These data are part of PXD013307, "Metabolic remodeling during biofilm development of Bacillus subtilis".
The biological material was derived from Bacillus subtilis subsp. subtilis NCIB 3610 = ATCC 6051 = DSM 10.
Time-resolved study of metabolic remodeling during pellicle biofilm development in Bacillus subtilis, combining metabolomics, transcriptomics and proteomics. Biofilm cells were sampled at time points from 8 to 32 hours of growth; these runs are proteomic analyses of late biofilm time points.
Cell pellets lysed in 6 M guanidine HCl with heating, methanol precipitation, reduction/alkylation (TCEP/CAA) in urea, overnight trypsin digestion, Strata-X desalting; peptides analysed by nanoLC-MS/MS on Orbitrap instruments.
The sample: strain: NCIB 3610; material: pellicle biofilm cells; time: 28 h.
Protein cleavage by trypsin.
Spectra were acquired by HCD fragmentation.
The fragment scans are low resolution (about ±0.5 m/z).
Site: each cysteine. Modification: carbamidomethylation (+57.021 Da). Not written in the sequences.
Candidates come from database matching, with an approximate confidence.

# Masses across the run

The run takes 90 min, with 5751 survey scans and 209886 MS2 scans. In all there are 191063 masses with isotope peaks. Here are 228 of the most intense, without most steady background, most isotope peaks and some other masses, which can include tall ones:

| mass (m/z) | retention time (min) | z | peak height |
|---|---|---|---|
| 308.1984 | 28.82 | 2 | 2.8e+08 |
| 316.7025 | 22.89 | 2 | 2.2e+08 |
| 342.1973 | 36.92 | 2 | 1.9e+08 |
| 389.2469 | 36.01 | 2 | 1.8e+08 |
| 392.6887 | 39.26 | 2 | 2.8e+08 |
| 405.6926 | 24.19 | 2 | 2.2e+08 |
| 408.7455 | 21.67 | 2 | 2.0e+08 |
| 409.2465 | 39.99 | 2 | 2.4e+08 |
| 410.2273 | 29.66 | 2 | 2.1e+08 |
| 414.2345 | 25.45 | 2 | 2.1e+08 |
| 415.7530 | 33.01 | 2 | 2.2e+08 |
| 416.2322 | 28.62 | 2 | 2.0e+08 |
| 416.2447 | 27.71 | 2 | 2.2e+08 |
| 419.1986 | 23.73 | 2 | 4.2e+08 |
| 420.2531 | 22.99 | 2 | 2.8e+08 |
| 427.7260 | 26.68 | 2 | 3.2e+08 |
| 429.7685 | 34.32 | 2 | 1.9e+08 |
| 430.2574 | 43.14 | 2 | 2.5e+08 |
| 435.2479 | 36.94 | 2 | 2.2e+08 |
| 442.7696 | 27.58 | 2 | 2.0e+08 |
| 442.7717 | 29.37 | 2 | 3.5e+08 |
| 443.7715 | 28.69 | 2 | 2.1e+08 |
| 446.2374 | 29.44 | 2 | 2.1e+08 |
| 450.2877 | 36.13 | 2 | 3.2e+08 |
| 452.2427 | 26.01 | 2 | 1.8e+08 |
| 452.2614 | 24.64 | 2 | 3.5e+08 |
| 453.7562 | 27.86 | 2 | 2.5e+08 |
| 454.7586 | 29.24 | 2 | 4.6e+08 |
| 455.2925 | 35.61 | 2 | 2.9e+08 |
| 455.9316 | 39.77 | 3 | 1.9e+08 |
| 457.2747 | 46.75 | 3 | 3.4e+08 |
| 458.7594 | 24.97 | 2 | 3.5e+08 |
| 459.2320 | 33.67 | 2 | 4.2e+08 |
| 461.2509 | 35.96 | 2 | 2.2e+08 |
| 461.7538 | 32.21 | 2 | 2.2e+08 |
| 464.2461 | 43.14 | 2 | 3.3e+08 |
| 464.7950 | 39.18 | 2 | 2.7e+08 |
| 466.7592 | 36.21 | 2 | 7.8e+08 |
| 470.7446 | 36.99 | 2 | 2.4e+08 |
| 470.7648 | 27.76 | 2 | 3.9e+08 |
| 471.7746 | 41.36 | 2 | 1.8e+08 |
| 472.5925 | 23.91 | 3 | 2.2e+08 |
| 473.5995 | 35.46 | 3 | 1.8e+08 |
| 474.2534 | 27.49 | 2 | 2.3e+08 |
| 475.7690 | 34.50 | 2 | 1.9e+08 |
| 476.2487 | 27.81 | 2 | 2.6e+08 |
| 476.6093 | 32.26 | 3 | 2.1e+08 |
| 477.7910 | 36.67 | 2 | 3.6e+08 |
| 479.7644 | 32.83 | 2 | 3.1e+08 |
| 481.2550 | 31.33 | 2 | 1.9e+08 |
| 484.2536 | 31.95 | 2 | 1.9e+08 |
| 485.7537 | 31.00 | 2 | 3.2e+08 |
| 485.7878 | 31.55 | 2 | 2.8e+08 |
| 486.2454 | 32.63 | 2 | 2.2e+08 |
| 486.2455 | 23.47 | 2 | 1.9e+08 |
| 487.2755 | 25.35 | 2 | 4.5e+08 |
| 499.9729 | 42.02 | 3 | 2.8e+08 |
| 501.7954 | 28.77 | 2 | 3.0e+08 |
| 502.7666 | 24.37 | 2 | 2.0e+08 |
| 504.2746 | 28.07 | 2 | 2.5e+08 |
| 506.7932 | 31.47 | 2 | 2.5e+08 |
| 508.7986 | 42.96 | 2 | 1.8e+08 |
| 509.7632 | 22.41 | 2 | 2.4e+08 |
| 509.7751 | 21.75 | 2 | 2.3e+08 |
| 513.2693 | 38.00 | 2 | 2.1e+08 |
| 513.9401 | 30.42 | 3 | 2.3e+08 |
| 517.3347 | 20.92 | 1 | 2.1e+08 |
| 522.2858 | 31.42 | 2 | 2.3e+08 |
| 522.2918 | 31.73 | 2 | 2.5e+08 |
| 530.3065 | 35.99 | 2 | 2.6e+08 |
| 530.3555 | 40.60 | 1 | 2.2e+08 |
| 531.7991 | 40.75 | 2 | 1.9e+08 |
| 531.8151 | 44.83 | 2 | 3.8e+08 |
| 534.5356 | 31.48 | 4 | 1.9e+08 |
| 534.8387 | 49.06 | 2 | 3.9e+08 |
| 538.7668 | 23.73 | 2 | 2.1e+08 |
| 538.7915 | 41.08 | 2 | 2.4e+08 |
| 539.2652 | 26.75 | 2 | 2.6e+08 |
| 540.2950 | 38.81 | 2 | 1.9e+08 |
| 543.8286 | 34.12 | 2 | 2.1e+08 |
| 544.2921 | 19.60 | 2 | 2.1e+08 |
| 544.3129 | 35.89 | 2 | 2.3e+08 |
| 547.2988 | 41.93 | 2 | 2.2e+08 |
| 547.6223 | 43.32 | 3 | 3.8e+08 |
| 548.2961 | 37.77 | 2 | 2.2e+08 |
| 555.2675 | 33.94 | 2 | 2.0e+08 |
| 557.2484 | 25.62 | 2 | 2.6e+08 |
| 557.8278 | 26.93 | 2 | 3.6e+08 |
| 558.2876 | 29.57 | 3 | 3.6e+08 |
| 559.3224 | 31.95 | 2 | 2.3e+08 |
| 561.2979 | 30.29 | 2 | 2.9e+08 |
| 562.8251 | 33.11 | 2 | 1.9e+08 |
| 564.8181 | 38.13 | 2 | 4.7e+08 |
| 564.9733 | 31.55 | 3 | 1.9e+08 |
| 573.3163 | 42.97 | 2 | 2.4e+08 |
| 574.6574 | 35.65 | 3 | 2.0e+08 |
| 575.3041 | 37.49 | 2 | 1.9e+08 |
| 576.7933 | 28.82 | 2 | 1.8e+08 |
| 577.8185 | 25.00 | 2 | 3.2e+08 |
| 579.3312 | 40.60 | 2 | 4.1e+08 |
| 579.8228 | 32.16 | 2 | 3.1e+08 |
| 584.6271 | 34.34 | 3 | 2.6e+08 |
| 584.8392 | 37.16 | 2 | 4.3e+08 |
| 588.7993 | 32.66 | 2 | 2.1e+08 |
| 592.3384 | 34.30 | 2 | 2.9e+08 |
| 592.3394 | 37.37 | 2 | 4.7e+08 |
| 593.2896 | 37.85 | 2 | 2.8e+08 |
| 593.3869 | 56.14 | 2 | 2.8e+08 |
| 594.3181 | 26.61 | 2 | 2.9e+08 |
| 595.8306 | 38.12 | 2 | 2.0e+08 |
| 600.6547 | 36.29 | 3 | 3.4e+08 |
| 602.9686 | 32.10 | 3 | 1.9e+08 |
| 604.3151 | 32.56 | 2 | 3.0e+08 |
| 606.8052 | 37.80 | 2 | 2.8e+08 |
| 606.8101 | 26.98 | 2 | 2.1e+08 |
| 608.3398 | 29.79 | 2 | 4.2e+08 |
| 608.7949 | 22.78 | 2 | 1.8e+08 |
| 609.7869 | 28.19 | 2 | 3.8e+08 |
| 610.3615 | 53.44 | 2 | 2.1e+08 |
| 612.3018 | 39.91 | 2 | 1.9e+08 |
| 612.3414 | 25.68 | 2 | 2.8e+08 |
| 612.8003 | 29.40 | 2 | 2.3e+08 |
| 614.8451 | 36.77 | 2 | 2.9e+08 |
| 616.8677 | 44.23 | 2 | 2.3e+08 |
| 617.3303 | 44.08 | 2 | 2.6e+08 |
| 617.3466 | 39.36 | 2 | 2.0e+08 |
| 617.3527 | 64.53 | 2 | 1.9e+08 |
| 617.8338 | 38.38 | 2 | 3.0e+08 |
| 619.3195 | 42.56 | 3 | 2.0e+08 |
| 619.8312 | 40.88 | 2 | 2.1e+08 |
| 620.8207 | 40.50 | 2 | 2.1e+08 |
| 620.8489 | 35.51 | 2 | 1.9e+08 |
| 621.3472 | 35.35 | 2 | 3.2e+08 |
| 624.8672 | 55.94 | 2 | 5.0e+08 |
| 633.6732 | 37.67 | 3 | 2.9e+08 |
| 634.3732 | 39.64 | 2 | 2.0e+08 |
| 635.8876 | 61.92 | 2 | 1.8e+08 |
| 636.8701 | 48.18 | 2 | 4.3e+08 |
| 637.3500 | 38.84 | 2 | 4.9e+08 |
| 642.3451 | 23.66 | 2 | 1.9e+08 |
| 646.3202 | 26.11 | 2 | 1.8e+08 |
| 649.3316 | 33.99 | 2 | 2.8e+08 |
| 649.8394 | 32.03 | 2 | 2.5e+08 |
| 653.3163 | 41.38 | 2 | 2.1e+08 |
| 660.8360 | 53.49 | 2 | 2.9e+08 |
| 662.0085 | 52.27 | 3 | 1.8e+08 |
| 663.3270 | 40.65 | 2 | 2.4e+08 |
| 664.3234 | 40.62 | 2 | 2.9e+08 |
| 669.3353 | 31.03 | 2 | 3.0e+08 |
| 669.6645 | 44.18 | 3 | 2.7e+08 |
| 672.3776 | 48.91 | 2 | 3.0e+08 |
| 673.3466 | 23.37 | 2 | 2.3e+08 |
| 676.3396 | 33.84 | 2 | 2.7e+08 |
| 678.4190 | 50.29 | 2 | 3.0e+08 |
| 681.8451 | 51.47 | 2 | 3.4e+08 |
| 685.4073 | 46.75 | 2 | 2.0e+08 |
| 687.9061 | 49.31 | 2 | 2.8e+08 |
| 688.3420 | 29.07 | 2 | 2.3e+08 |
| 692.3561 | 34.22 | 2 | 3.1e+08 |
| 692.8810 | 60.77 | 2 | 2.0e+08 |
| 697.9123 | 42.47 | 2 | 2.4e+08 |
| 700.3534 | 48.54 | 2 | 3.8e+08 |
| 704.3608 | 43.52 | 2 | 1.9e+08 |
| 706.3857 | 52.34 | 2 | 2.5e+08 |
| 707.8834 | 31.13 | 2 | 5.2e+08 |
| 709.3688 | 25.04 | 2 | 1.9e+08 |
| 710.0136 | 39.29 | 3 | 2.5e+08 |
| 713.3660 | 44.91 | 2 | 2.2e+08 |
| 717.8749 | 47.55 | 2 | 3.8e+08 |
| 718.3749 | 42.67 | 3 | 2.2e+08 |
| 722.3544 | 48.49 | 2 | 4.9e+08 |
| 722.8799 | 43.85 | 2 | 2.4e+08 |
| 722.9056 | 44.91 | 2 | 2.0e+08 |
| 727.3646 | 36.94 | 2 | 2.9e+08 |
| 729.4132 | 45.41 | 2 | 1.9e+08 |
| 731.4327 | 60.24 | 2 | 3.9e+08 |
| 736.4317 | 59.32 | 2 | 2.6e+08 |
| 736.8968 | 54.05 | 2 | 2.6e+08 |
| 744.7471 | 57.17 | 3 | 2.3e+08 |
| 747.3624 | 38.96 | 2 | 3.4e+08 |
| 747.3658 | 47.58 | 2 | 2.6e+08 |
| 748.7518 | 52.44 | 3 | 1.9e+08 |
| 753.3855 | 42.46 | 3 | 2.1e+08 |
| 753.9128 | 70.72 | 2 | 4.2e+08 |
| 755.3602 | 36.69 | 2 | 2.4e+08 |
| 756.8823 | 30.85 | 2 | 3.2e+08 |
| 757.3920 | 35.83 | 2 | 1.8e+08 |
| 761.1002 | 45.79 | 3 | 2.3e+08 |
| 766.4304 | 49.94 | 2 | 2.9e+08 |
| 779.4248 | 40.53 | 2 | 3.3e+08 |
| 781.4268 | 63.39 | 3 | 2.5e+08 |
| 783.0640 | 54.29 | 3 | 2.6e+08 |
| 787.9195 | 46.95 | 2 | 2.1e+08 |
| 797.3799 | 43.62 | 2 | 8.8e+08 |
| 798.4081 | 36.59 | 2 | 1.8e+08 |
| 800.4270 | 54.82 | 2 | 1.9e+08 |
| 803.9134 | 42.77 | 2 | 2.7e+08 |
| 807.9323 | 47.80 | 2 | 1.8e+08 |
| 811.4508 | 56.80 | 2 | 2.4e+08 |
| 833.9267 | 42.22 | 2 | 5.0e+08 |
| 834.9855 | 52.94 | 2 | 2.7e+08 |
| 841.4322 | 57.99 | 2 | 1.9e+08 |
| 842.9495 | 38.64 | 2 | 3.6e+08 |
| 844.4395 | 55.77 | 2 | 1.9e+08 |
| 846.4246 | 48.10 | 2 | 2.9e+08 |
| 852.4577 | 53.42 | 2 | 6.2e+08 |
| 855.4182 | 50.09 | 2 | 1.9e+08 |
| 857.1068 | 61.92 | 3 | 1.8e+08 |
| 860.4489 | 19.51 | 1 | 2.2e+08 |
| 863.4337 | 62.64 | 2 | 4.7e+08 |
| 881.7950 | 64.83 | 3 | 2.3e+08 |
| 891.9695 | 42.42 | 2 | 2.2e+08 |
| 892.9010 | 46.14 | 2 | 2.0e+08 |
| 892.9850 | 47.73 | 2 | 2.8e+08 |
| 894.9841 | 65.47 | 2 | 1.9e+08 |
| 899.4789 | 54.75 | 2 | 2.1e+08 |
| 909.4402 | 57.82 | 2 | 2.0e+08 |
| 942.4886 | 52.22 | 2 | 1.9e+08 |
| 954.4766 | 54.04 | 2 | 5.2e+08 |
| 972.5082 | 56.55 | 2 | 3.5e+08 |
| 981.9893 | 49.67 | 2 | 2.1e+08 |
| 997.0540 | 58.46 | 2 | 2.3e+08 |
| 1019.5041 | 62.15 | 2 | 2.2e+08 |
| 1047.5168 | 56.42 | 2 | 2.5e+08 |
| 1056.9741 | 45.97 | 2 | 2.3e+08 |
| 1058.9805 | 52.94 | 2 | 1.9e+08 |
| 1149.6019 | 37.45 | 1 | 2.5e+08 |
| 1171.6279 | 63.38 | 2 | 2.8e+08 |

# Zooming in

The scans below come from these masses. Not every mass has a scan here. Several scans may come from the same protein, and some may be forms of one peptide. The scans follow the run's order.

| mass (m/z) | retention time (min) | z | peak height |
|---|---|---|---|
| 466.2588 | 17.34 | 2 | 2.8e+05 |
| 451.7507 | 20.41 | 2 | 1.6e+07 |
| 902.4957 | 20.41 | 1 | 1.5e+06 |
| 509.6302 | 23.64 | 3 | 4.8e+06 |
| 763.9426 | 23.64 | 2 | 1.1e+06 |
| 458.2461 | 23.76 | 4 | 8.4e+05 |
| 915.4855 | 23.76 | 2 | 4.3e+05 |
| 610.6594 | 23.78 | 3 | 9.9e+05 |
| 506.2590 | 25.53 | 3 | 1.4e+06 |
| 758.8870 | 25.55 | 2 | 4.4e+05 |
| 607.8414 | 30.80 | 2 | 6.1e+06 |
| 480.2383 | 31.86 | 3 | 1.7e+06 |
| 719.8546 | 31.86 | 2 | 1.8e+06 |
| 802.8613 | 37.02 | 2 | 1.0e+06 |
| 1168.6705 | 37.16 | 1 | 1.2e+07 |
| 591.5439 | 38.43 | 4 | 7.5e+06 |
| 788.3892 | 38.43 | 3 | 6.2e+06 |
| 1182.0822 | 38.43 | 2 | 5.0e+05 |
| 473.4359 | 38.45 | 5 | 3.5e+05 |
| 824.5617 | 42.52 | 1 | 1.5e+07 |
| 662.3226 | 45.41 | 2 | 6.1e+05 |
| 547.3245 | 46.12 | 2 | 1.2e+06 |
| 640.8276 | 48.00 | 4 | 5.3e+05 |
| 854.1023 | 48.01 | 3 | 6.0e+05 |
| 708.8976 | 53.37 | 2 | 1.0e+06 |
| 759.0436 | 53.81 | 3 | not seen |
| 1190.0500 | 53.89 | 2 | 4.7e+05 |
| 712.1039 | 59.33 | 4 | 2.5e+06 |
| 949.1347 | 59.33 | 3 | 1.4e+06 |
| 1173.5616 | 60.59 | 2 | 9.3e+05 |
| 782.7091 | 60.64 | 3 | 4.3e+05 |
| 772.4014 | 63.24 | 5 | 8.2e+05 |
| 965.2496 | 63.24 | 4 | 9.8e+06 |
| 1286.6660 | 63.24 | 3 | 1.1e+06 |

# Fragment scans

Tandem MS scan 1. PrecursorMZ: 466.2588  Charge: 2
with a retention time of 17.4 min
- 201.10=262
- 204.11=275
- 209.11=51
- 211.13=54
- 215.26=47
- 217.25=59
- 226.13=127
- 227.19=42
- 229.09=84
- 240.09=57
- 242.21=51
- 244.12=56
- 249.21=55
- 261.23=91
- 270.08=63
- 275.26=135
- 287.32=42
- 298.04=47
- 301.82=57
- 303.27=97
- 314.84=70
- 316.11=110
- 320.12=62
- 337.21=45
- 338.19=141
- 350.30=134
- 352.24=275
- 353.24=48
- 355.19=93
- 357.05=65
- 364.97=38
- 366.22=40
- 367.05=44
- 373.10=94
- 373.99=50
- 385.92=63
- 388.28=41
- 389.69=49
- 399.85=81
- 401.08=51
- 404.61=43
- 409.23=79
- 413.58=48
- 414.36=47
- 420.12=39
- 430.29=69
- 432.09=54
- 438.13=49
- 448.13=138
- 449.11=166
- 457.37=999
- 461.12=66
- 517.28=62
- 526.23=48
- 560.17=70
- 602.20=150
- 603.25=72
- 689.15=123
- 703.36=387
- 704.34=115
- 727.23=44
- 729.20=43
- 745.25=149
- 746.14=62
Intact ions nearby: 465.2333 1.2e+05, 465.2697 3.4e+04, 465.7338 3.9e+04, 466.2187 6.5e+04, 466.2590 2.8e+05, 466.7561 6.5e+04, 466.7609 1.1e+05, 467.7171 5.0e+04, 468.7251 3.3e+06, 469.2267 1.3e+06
Ions assigned:
201.10	a2
211.13	b2-18
229.09	b2
275.26	y2
352.24	y6^2
388.28	y3
457.37	p-18^2
517.28	y4
526.23	b5-18
703.36	y6
704.34	y6+i
Candidate: EVGEEIKK, 55%

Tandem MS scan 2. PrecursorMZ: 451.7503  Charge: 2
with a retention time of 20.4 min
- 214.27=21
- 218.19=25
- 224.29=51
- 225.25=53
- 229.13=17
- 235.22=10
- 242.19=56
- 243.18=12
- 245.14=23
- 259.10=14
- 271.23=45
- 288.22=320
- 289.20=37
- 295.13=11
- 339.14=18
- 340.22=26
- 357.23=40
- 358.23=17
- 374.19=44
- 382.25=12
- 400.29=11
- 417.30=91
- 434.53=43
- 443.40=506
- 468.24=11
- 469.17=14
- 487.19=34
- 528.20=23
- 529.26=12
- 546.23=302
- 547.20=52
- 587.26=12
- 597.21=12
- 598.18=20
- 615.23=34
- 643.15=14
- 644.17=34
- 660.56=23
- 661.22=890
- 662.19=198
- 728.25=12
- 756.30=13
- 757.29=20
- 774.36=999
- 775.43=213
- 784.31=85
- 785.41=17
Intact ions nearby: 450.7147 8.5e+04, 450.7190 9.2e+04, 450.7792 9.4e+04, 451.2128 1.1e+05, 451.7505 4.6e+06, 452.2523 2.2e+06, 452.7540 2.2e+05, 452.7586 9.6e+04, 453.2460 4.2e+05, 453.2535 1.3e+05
Ions assigned:
214.27	a2
224.29	b2-18
225.25	b2-17
242.19	b2
271.23	y2-17
288.22	y2
340.22	b3-17
357.23	b3
417.30	y3
528.20	y4-18
546.23	y4
547.20	y4+i
615.23	b5
661.22	y5
662.19	y5+i
757.29	y6-17
774.36	y6
775.43	y6+i
Candidate: KLDEELR, 99%

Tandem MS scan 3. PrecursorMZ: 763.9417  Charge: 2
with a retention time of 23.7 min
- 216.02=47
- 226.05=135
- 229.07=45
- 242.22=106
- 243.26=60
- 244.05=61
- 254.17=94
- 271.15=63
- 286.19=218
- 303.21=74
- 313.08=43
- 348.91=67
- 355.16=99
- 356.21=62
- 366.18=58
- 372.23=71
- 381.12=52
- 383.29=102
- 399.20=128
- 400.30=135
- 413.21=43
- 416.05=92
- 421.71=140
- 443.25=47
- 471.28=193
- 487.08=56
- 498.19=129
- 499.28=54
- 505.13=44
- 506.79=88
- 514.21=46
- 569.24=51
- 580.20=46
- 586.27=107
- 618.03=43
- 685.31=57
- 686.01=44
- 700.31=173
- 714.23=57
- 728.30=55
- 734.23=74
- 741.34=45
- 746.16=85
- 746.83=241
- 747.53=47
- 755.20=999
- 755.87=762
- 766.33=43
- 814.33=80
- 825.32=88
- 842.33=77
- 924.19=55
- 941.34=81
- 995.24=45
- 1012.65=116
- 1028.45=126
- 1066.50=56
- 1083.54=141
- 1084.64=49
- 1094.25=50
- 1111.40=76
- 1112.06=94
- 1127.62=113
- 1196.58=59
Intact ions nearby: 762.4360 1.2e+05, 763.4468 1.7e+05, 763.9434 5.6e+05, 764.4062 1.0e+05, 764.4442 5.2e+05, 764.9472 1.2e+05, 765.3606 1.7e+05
Ions assigned:
254.17	b2-17
271.15	b2
286.19	y2-17
303.21	y2
372.23	a3
383.29	b3-17
399.20	y3-17
400.30	b3
416.05	y3
421.71	b7^2
506.79	b9^2
586.27	b5 or y5
685.31	y6
686.01	y12^2
714.23	b6
755.20	p-18^2
755.87	p-17^2
814.33	a7
825.32	b7-17
842.33	b7
941.34	b8 or y8
1012.65	b9
1028.45	y9
1083.54	a10
1111.40	b10
1127.62	y10
1196.58	a11
Candidate: RNEVSQQVAVLKR, 99%

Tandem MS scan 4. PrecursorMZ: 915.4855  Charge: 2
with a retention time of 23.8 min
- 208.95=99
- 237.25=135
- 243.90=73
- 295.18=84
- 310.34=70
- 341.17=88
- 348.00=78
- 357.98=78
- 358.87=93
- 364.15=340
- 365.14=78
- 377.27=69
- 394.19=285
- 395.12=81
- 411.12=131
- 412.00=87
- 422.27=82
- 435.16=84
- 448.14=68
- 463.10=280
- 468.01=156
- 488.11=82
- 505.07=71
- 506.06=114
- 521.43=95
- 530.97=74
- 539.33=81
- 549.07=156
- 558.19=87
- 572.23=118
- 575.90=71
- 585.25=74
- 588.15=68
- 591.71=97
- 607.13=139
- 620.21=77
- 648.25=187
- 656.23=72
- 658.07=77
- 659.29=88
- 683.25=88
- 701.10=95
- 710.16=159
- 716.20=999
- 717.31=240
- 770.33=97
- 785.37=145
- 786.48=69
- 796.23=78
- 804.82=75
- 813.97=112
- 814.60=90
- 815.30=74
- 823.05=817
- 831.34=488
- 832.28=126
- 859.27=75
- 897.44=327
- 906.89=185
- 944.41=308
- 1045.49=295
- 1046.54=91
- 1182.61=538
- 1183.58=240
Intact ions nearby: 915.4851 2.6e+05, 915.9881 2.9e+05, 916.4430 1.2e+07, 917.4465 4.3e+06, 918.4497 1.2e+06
Ions assigned:
394.19	b4-18
549.07	b5
572.23	y6
591.71	y12^2
620.21	a6
648.25	b6
659.29	y7
716.20	y8
717.31	y8+i
785.37	b7
786.48	b7+i
813.97	y16-18^2
823.05	y16^2
831.34	y9
832.28	y9+i
944.41	y10
1045.49	y11
1046.54	y11+i
1182.61	y12
1183.58	y12+i
Candidate: GKPEHVHTLN[Deamidated]GSGLAVGR, 98%

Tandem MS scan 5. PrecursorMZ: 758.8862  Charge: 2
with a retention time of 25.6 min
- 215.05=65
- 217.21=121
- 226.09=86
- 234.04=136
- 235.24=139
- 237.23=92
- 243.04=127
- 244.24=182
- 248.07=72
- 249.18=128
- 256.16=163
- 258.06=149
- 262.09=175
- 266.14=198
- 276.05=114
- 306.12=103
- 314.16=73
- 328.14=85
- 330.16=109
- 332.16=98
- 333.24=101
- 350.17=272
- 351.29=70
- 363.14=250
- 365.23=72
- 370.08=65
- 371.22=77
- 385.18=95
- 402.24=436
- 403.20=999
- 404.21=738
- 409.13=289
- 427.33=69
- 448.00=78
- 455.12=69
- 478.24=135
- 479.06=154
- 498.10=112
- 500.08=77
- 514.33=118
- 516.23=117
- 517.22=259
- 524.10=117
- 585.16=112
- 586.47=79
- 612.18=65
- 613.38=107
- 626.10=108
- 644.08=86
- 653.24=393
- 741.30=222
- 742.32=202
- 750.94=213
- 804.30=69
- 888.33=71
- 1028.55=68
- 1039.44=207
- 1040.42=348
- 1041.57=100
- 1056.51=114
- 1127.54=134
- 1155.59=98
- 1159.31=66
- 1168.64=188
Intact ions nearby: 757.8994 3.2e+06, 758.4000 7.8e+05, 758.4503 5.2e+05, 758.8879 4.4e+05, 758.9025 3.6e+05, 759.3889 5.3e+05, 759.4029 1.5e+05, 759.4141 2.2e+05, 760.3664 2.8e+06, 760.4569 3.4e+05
Ions assigned:
262.09	y2
332.16	b3-18
350.17	b3
351.29	b3+i
409.13	y3
427.33	y7^2
478.24	b4
517.22	b5-18
524.10	y4
653.24	y11^2
1039.44	y9
Candidate: LVHKGEDLTDFDK, 99%

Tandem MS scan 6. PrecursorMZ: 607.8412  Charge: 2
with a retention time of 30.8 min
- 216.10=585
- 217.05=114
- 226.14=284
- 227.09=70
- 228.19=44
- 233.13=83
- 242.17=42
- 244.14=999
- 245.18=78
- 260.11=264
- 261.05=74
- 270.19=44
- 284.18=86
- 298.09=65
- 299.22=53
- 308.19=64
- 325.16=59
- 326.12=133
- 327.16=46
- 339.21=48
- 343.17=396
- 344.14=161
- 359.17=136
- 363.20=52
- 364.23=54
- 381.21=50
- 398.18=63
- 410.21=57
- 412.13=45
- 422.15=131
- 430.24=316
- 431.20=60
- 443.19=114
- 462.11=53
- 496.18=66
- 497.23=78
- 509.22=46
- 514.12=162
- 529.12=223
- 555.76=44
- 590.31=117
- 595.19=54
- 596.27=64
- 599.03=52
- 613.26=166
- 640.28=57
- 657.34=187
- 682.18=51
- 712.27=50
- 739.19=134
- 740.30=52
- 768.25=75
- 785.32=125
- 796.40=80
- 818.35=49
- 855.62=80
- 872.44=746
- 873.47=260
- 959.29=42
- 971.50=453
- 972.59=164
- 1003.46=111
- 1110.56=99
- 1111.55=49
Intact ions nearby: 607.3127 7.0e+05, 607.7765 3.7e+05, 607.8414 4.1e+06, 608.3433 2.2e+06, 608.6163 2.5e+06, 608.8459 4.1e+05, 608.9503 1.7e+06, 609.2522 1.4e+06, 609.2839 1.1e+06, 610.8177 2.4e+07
Ions assigned:
216.10	a2
226.14	b2-18
242.17	y2-18
244.14	b2
260.11	y2
325.16	b3-18
326.12	b3-17
343.17	b3
359.17	y3
412.13	b4-18
430.24	y4
431.20	y4+i
640.28	y6-17
657.34	y6
768.25	b7-17
785.32	b7 or y7
872.44	y8
873.47	y8+i
971.50	y9
972.59	y9+i
Candidate: NEVSQQVAVLK, 99%

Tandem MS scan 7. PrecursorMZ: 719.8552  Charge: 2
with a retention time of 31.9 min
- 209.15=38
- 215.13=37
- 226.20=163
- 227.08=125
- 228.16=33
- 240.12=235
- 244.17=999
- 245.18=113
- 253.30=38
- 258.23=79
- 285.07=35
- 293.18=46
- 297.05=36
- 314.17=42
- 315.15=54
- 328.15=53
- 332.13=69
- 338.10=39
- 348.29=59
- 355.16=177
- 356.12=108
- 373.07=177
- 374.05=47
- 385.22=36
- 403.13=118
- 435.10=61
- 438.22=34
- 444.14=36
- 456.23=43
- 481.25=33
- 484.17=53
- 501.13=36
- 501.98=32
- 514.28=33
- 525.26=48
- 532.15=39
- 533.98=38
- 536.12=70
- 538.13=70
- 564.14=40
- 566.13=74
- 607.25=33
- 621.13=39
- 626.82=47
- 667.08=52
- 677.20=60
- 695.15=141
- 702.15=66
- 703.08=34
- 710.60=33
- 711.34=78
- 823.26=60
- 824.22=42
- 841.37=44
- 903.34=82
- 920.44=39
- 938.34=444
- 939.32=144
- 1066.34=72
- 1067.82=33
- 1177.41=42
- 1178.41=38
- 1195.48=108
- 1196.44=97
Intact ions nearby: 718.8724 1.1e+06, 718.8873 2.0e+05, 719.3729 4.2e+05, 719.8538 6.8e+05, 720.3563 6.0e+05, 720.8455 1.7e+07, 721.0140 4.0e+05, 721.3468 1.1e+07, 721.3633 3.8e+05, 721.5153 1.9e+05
Ions assigned:
244.17	y2
355.16	y3-18 or b3-18
373.07	b3 or y3
484.17	b4-17
501.13	b4
536.12	y4
607.25	y5
626.82	y11^2
823.26	y7-18
841.37	y7
903.34	b8
920.44	y8-18
938.34	y8
939.32	y8+i
1195.48	y10 or b10
Candidate: WGEKPSFAYEPK, 99%

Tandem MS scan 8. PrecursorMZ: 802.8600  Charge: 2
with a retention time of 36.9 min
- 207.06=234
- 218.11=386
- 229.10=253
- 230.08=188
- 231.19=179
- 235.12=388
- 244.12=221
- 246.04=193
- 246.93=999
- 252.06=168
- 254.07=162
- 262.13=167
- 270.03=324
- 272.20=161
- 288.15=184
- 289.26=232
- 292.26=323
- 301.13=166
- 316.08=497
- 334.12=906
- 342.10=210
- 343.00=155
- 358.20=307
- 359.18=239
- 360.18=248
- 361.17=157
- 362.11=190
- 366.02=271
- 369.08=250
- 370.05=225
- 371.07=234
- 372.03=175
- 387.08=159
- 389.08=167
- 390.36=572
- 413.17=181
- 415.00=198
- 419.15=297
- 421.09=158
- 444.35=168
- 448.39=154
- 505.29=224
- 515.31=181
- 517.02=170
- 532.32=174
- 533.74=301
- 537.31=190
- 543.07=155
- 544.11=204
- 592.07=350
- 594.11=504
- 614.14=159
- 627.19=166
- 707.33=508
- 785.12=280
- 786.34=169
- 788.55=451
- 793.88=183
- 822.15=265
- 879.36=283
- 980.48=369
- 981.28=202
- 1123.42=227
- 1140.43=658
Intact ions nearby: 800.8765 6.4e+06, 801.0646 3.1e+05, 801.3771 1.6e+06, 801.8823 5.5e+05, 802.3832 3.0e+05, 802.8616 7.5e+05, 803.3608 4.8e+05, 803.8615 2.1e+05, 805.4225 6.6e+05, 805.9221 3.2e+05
Ions assigned:
218.11	y2
229.10	b2-18
246.93	b2
289.26	y3
316.08	b3-18
334.12	b3
390.36	y4
537.31	y5
594.11	y6
707.33	y7
793.88	p-18^2
879.36	y9
980.48	y10
981.28	y10+i
1123.42	y11-17
1140.43	y11
Candidate: VM[Oxidation]SMCTGDLGFTAAK, 99%

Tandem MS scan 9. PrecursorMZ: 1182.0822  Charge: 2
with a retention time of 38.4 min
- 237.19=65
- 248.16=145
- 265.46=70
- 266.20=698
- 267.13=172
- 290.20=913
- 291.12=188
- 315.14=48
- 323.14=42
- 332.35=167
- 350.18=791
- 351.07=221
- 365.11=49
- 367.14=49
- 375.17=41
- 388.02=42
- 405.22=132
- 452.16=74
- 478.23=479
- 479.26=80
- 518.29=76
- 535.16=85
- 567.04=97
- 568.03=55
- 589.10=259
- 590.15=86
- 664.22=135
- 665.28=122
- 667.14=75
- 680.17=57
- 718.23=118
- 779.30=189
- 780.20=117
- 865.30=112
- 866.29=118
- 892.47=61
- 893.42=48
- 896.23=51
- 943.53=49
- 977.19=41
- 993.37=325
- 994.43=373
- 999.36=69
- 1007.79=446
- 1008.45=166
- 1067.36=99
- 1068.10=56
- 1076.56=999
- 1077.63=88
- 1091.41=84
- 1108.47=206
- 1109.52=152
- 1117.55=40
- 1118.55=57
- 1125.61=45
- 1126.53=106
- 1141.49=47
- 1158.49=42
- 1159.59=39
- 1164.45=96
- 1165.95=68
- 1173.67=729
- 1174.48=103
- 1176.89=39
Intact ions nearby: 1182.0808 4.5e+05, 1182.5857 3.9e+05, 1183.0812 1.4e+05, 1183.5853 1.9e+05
Ions assigned:
290.20	y2
350.18	b3
351.07	b3+i
388.02	y3-17
405.22	y3
478.23	b4
479.26	b4+i
535.16	b5
589.10	y5
590.15	y5+i
664.22	b6
718.23	y6
779.30	b7
780.20	b7+i
865.30	y7
892.47	b8
943.53	y16^2
993.37	y8
1007.79	y17^2
1091.41	b10-17 or y9-17
1108.47	y9 or b10
1125.61	y19^2
Candidate: LVHKGEDLTDFDKFEALDDR, 99%

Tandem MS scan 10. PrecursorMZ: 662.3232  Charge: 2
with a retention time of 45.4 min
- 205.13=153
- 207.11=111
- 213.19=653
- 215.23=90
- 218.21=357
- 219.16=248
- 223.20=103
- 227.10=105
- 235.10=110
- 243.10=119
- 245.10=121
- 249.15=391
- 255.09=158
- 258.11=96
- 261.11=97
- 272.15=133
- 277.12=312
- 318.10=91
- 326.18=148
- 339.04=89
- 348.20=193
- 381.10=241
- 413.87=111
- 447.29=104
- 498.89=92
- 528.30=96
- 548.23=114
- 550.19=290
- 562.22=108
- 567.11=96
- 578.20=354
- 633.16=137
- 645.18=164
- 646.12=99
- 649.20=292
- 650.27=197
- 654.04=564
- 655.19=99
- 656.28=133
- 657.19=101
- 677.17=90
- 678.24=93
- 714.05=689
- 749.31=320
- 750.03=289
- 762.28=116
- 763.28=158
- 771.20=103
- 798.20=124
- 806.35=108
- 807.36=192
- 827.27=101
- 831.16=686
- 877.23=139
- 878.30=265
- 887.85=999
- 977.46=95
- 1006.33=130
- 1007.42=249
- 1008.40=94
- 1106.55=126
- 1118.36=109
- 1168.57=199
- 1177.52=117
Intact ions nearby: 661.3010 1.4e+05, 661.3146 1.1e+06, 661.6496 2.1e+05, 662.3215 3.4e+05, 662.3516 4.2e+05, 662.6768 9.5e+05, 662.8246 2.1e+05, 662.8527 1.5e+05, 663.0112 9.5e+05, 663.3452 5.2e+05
Ions assigned:
205.13	b2
318.10	b3
447.29	b4
548.23	y4
562.22	b5
649.20	y5
762.28	y6
877.23	y7
1006.33	y8
Candidate: FGLEDITNMQR, 90%

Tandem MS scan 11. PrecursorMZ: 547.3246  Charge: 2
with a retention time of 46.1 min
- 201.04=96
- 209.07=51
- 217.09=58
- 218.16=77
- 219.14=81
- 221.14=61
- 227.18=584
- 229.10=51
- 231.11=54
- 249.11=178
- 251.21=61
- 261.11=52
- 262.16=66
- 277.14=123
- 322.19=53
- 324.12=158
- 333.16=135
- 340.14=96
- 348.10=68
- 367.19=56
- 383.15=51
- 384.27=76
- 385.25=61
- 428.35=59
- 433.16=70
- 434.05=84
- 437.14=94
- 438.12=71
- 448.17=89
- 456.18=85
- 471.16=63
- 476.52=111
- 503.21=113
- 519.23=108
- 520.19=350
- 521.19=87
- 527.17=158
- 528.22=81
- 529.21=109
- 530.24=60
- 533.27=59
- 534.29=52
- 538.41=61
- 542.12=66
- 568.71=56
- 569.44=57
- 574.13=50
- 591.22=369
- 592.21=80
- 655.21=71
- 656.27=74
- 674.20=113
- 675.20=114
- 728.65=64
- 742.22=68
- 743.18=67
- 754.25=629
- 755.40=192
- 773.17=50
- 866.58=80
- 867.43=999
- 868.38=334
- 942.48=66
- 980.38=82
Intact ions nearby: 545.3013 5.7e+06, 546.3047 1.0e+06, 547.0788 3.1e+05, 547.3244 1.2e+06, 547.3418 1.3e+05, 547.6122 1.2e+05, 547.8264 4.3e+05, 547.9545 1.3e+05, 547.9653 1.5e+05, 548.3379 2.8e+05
Ions assigned:
209.07	b2-18
227.18	b2
340.14	b3
503.21	b4
520.19	y4
521.19	y4+i
538.41	p-18^2
591.22	y5
592.21	y5+i
754.25	y6
755.40	y6+i
867.43	y7
868.38	y7+i
980.38	y8
Candidate: IILYAPTFR, 99%

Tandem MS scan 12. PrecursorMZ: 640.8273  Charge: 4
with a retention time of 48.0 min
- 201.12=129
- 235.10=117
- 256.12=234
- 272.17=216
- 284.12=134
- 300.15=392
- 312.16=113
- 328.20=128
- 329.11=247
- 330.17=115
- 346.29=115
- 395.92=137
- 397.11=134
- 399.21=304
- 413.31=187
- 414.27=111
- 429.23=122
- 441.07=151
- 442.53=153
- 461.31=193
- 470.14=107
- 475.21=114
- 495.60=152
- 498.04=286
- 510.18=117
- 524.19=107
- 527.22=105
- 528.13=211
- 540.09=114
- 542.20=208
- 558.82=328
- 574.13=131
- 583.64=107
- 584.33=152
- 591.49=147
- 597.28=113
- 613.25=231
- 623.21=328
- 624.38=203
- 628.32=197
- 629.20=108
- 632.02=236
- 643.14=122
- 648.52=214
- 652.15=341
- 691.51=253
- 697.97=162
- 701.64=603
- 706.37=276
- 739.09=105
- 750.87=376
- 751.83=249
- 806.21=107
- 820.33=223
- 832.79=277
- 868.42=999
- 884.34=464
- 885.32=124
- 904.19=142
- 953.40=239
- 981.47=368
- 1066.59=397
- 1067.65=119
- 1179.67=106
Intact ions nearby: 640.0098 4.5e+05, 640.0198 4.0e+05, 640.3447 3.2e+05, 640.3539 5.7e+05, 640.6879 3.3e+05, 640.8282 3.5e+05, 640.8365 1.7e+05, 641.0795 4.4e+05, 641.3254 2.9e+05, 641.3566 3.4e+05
Ions assigned:
312.16	y2
399.21	b3
510.18	b4-18
528.13	b4
643.14	b5 or y11^2
691.51	y12^2
806.21	b6
884.34	y7
885.32	y7+i
953.40	b7
1066.59	b8
1067.65	b8+i
1179.67	b9
Candidate: IREEDYFLIPTAEVPITNM[Oxidation]HR, 99%

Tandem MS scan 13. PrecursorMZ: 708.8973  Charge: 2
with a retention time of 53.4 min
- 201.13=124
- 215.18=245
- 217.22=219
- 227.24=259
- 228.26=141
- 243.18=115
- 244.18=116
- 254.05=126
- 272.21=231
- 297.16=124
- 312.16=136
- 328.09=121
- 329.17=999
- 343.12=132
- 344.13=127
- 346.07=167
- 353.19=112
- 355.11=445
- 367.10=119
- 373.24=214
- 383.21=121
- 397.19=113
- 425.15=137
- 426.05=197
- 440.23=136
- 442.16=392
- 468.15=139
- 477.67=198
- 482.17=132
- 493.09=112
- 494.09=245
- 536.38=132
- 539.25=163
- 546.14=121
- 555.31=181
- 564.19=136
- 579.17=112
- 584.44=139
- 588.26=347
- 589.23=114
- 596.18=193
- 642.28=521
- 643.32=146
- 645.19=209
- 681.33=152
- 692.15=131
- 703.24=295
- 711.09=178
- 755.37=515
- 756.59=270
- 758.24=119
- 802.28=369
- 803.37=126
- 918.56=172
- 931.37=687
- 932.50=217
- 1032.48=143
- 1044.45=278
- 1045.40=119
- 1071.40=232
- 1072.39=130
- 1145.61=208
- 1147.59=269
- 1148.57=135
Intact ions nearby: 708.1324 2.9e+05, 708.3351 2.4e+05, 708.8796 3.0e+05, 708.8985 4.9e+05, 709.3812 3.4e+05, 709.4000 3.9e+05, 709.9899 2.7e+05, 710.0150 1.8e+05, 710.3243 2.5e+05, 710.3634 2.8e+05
Ions assigned:
329.17	y3
367.10	b4-18
425.15	y4-17
442.16	y4
482.17	b5-17
555.31	y5
642.28	y6
643.32	y6+i
645.19	b6-17
755.37	y7
758.24	b7-17
918.56	y8
1032.48	y9
1147.59	y10
1148.57	y10+i
Candidate: GLVDNYLSIIPGR, 99%

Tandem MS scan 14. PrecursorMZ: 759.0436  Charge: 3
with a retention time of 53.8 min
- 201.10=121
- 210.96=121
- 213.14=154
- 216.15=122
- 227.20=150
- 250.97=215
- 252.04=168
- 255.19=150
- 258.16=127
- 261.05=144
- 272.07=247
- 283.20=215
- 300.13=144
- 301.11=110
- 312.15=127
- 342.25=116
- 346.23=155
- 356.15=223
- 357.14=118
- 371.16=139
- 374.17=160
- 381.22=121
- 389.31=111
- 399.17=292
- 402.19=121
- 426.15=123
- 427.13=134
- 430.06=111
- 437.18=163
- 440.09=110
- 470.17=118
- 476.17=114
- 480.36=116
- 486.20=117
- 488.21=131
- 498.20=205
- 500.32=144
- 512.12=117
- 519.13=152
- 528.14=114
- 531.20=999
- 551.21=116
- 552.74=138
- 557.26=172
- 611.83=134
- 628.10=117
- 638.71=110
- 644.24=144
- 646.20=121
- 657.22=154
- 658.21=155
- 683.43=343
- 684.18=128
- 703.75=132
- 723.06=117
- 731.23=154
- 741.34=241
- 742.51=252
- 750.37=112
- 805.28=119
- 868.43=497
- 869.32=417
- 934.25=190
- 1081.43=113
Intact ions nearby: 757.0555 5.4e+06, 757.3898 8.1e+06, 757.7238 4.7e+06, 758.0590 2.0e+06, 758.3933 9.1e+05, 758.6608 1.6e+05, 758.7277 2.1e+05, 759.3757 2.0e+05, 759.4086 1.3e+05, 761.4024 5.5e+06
Ions assigned:
312.15	y2
356.15	b3-18
374.17	b3
519.13	b4-18
531.20	y14^3
557.26	y4
658.21	y5
683.43	y12^2
868.43	y7
Candidate: EEDYFLIPTAEVPITNMHR, 90%

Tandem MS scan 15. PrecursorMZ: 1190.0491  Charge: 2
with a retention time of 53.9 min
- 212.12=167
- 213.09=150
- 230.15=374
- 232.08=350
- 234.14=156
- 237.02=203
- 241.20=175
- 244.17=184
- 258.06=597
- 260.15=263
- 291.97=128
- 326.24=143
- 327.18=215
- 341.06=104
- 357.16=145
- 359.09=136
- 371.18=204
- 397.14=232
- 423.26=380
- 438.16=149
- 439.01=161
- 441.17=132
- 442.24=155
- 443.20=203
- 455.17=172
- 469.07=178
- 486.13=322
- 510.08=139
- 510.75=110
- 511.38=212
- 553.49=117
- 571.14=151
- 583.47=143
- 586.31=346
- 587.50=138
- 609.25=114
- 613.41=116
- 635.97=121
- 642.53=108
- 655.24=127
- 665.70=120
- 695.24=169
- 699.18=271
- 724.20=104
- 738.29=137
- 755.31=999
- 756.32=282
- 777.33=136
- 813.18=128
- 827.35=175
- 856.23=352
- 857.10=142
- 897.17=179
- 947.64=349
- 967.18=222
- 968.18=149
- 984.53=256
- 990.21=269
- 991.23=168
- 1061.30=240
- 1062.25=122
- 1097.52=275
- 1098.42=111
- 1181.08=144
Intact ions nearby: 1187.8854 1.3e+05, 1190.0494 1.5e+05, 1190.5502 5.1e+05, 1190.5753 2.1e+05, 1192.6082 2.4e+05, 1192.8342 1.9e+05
Ions assigned:
232.08	b2
234.14	y2
397.14	y3
510.08	b4
738.29	y6-17
755.31	y6
756.32	y6+i
813.18	b7
827.35	y14^2
856.23	y7
857.10	y7+i
984.53	y8
1097.52	y9
1098.42	y9+i
1181.08	p-18^2
Candidate: ACYDSESLINEIQTPFNYSK, 99%

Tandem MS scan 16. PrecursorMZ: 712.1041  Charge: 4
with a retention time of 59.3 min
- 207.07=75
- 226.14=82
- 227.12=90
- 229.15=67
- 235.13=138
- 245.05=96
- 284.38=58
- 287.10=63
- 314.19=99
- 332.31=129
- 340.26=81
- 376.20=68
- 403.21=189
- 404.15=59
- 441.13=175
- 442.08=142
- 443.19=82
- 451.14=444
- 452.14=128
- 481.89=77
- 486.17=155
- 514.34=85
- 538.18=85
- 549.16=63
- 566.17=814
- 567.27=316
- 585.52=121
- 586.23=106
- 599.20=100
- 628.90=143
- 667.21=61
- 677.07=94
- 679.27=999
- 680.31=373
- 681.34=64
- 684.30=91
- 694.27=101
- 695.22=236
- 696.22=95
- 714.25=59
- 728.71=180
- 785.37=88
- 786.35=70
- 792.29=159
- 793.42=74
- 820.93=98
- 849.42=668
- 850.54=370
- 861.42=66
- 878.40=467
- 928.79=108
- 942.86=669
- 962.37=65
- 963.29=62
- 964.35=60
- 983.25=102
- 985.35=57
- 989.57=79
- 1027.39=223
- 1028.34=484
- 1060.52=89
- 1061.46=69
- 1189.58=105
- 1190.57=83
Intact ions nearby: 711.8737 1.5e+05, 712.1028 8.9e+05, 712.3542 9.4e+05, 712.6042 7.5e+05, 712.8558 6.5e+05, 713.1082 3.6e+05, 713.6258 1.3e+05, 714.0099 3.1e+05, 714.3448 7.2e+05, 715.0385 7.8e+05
Ions assigned:
226.14	y3^2
287.10	y2-17
340.26	y5^2
403.21	b4
404.15	b4+i
451.14	y3
452.14	y3+i
481.89	y8^2
486.17	b12^3
538.18	a5
566.17	y4 or b5
628.90	b16^3
667.21	a6
679.27	y5
680.31	y5+i
695.22	b6
696.22	b6+i
728.71	b12^2
785.37	b13^2
792.29	b7 or y6
849.42	y7
850.54	y7+i
878.40	b15^2
942.86	b16^2
962.37	y8
1027.39	b18^2 or y17^2
Candidate: PSFAYEPKPHWDIADELGILDFER, 99%

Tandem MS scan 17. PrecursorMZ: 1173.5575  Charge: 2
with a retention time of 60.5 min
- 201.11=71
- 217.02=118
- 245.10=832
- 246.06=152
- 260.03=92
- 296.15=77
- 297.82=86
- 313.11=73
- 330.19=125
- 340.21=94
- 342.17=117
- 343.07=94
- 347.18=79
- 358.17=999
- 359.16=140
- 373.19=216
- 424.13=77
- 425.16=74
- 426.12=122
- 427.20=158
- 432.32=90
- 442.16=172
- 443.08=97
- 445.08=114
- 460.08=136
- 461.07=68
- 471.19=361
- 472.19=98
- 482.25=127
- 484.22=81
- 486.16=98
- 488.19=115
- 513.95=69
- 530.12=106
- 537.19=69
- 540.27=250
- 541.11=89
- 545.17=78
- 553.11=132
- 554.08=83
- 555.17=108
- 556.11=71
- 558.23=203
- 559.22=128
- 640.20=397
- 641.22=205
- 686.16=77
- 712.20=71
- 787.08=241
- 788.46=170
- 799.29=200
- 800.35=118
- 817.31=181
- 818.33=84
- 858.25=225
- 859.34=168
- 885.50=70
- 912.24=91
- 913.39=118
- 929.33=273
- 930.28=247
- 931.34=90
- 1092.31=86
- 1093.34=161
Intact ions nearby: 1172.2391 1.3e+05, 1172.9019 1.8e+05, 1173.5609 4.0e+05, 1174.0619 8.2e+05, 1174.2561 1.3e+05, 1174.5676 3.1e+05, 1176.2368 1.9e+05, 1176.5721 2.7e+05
Ions assigned:
217.02	a2
245.10	b2
330.19	a3
340.21	b3-18
358.17	b3
359.16	b3+i
471.19	b4
472.19	b4+i
482.25	y3
530.12	a5
540.27	b5-18
541.11	b5-18+i
553.11	y4
558.23	b5
640.20	y5
641.22	y5+i
712.20	b7-18
787.08	y6
799.29	b8-18
800.35	b8-18+i
817.31	b8
818.33	b8+i
858.25	y7
912.24	b9-18 or y8-17
929.33	y8
1092.31	y9
Candidate: DEILSGDSLPINYAAFSACFR, 99%

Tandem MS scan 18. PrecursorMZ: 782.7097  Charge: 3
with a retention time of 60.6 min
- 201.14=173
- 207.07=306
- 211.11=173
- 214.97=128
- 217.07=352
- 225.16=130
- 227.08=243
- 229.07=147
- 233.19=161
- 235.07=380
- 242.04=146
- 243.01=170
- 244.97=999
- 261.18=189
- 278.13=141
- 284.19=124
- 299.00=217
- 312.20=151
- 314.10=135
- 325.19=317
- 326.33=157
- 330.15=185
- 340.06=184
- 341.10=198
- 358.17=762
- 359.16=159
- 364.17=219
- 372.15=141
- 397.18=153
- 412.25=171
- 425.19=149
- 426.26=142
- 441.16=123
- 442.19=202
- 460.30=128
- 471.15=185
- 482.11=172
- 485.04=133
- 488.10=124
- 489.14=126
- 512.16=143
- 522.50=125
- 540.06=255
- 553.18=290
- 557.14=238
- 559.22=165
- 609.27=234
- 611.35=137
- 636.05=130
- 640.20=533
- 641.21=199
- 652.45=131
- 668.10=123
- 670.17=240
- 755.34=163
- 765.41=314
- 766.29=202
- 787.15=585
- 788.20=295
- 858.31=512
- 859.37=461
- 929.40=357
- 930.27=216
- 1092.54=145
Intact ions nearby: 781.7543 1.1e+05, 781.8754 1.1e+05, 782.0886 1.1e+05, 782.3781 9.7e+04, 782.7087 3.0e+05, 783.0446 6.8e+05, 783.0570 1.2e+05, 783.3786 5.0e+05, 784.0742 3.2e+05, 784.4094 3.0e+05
The same neutral mass as scan 17, in a different charge state and at about the same time. The peaks in common include scan 17's b4, y3, y4, y5, y6, y7, y8 and y9.
Ions assigned:
217.07	a2
244.97	b2
330.15	a3
340.06	b3-18
358.17	b3
359.16	b3+i
471.15	b4
482.11	y3
553.18	y4
640.20	y5
641.21	y5+i
765.41	y13^2
787.15	y6
788.20	y6+i
858.31	y7
929.40	y8
1092.54	y9
Candidate: DEILSGDSLPINYAAFSACFR, 99%

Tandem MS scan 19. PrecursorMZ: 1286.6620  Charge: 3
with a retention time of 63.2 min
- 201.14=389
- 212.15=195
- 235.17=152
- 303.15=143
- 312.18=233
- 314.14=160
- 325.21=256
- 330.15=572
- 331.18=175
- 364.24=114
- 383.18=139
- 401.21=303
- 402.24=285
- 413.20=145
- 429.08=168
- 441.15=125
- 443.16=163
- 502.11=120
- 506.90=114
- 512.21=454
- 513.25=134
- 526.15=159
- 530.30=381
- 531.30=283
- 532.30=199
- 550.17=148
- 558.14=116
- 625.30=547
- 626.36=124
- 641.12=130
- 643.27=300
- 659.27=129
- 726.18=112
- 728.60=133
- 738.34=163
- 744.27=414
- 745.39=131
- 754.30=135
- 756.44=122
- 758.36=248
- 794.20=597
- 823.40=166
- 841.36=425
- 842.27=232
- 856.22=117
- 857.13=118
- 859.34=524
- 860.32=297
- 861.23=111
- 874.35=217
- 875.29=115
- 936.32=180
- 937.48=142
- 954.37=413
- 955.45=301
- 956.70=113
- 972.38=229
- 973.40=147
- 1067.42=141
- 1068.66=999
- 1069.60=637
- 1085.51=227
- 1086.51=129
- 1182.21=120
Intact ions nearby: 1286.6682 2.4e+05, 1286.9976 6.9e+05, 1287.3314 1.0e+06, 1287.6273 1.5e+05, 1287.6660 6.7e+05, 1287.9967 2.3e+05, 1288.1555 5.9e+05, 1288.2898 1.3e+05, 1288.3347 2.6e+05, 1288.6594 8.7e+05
Ions assigned:
201.14	b2
303.15	y2
312.18	b3-18
330.15	b3
383.18	b4-18
401.21	b4
402.24	y3
512.21	b5-18
530.30	b5
531.30	y4
625.30	b6-18
626.36	b6-18+i
643.27	b6
744.27	y6
745.39	y6+i
758.36	b7
841.36	b8-18
842.27	b8-18+i
859.34	b8 or y7
972.38	b9
973.40	b9+i
1068.66	y19^2
1085.51	b10
1182.21	y21^2
Candidate: TVEAELDTILLSIPNIPHESVPVGETEDDNVEVRK, 99%

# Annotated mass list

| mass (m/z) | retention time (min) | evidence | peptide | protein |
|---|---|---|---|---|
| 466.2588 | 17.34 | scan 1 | EVGEEIKK (uncertain) | serS, if the peptide is right |
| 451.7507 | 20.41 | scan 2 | KLDEELR | serS |
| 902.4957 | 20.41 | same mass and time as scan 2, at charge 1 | KLDEELR | serS |
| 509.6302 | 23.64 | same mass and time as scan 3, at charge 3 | RNEVSQQVAVLKR | serS |
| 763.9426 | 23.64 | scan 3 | RNEVSQQVAVLKR | serS |
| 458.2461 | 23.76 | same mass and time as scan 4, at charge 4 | GKPEHVHTLN[Deamidated]GSGLAVGR | serS |
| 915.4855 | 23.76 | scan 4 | GKPEHVHTLN[Deamidated]GSGLAVGR | serS |
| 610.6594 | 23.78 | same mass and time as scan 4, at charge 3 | GKPEHVHTLN[Deamidated]GSGLAVGR | serS |
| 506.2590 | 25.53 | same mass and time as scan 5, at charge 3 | LVHKGEDLTDFDK | serS |
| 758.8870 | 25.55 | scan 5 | LVHKGEDLTDFDK | serS |
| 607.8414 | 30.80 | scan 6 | NEVSQQVAVLK | serS |
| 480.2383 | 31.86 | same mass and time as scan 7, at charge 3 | WGEKPSFAYEPK | serS |
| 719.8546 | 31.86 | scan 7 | WGEKPSFAYEPK | serS |
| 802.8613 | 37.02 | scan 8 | VM[Oxidation]SMCTGDLGFTAAK | serS |
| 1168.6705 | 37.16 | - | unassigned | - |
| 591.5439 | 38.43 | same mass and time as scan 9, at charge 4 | LVHKGEDLTDFDKFEALDDR | serS |
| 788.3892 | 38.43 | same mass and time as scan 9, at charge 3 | LVHKGEDLTDFDKFEALDDR | serS |
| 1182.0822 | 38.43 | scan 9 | LVHKGEDLTDFDKFEALDDR | serS |
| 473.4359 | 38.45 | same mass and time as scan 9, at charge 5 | LVHKGEDLTDFDKFEALDDR | serS |
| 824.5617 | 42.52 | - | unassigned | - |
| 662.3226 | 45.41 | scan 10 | FGLEDITNMQR | tagB |
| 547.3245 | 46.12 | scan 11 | IILYAPTFR | tagB |
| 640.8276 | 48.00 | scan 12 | IREEDYFLIPTAEVPITNM[Oxidation]HR | serS |
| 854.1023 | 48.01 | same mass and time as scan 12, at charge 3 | IREEDYFLIPTAEVPITNM[Oxidation]HR | serS |
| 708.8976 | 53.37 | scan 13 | GLVDNYLSIIPGR | tagB |
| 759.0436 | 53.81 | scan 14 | EEDYFLIPTAEVPITNMHR | serS |
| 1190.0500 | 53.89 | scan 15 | ACYDSESLINEIQTPFNYSK | tagB |
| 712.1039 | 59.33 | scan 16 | PSFAYEPKPHWDIADELGILDFER | serS |
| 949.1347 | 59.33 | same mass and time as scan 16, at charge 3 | PSFAYEPKPHWDIADELGILDFER | serS |
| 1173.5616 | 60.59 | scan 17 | DEILSGDSLPINYAAFSACFR | serS |
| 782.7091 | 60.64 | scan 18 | DEILSGDSLPINYAAFSACFR | serS |
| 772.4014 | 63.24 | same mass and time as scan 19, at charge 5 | TVEAELDTILLSIPNIPHESVPVGETEDDNVEVRK | serS |
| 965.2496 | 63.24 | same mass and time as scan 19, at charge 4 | TVEAELDTILLSIPNIPHESVPVGETEDDNVEVRK | serS |
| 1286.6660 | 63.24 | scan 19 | TVEAELDTILLSIPNIPHESVPVGETEDDNVEVRK | serS |

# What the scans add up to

- Scans 2, 3, 4, 5, 6, 7, 8, 9, 12, 14, 16, 17, 18 and 19: 13 peptides of Serine--tRNA ligase (serS, P37464). These scans cover residues 18-37, 52-64, 85-154, 221-262, 319-333 and 374-391 of its 425 residues. Scan 1 may belong here too.
- Scans 10, 11, 13 and 15: 4 peptides of Teichoic acid glycerol-phosphate primase (tagB, P27621). These scans cover residues 134-144, 214-222 and 320-352 of its 381 residues.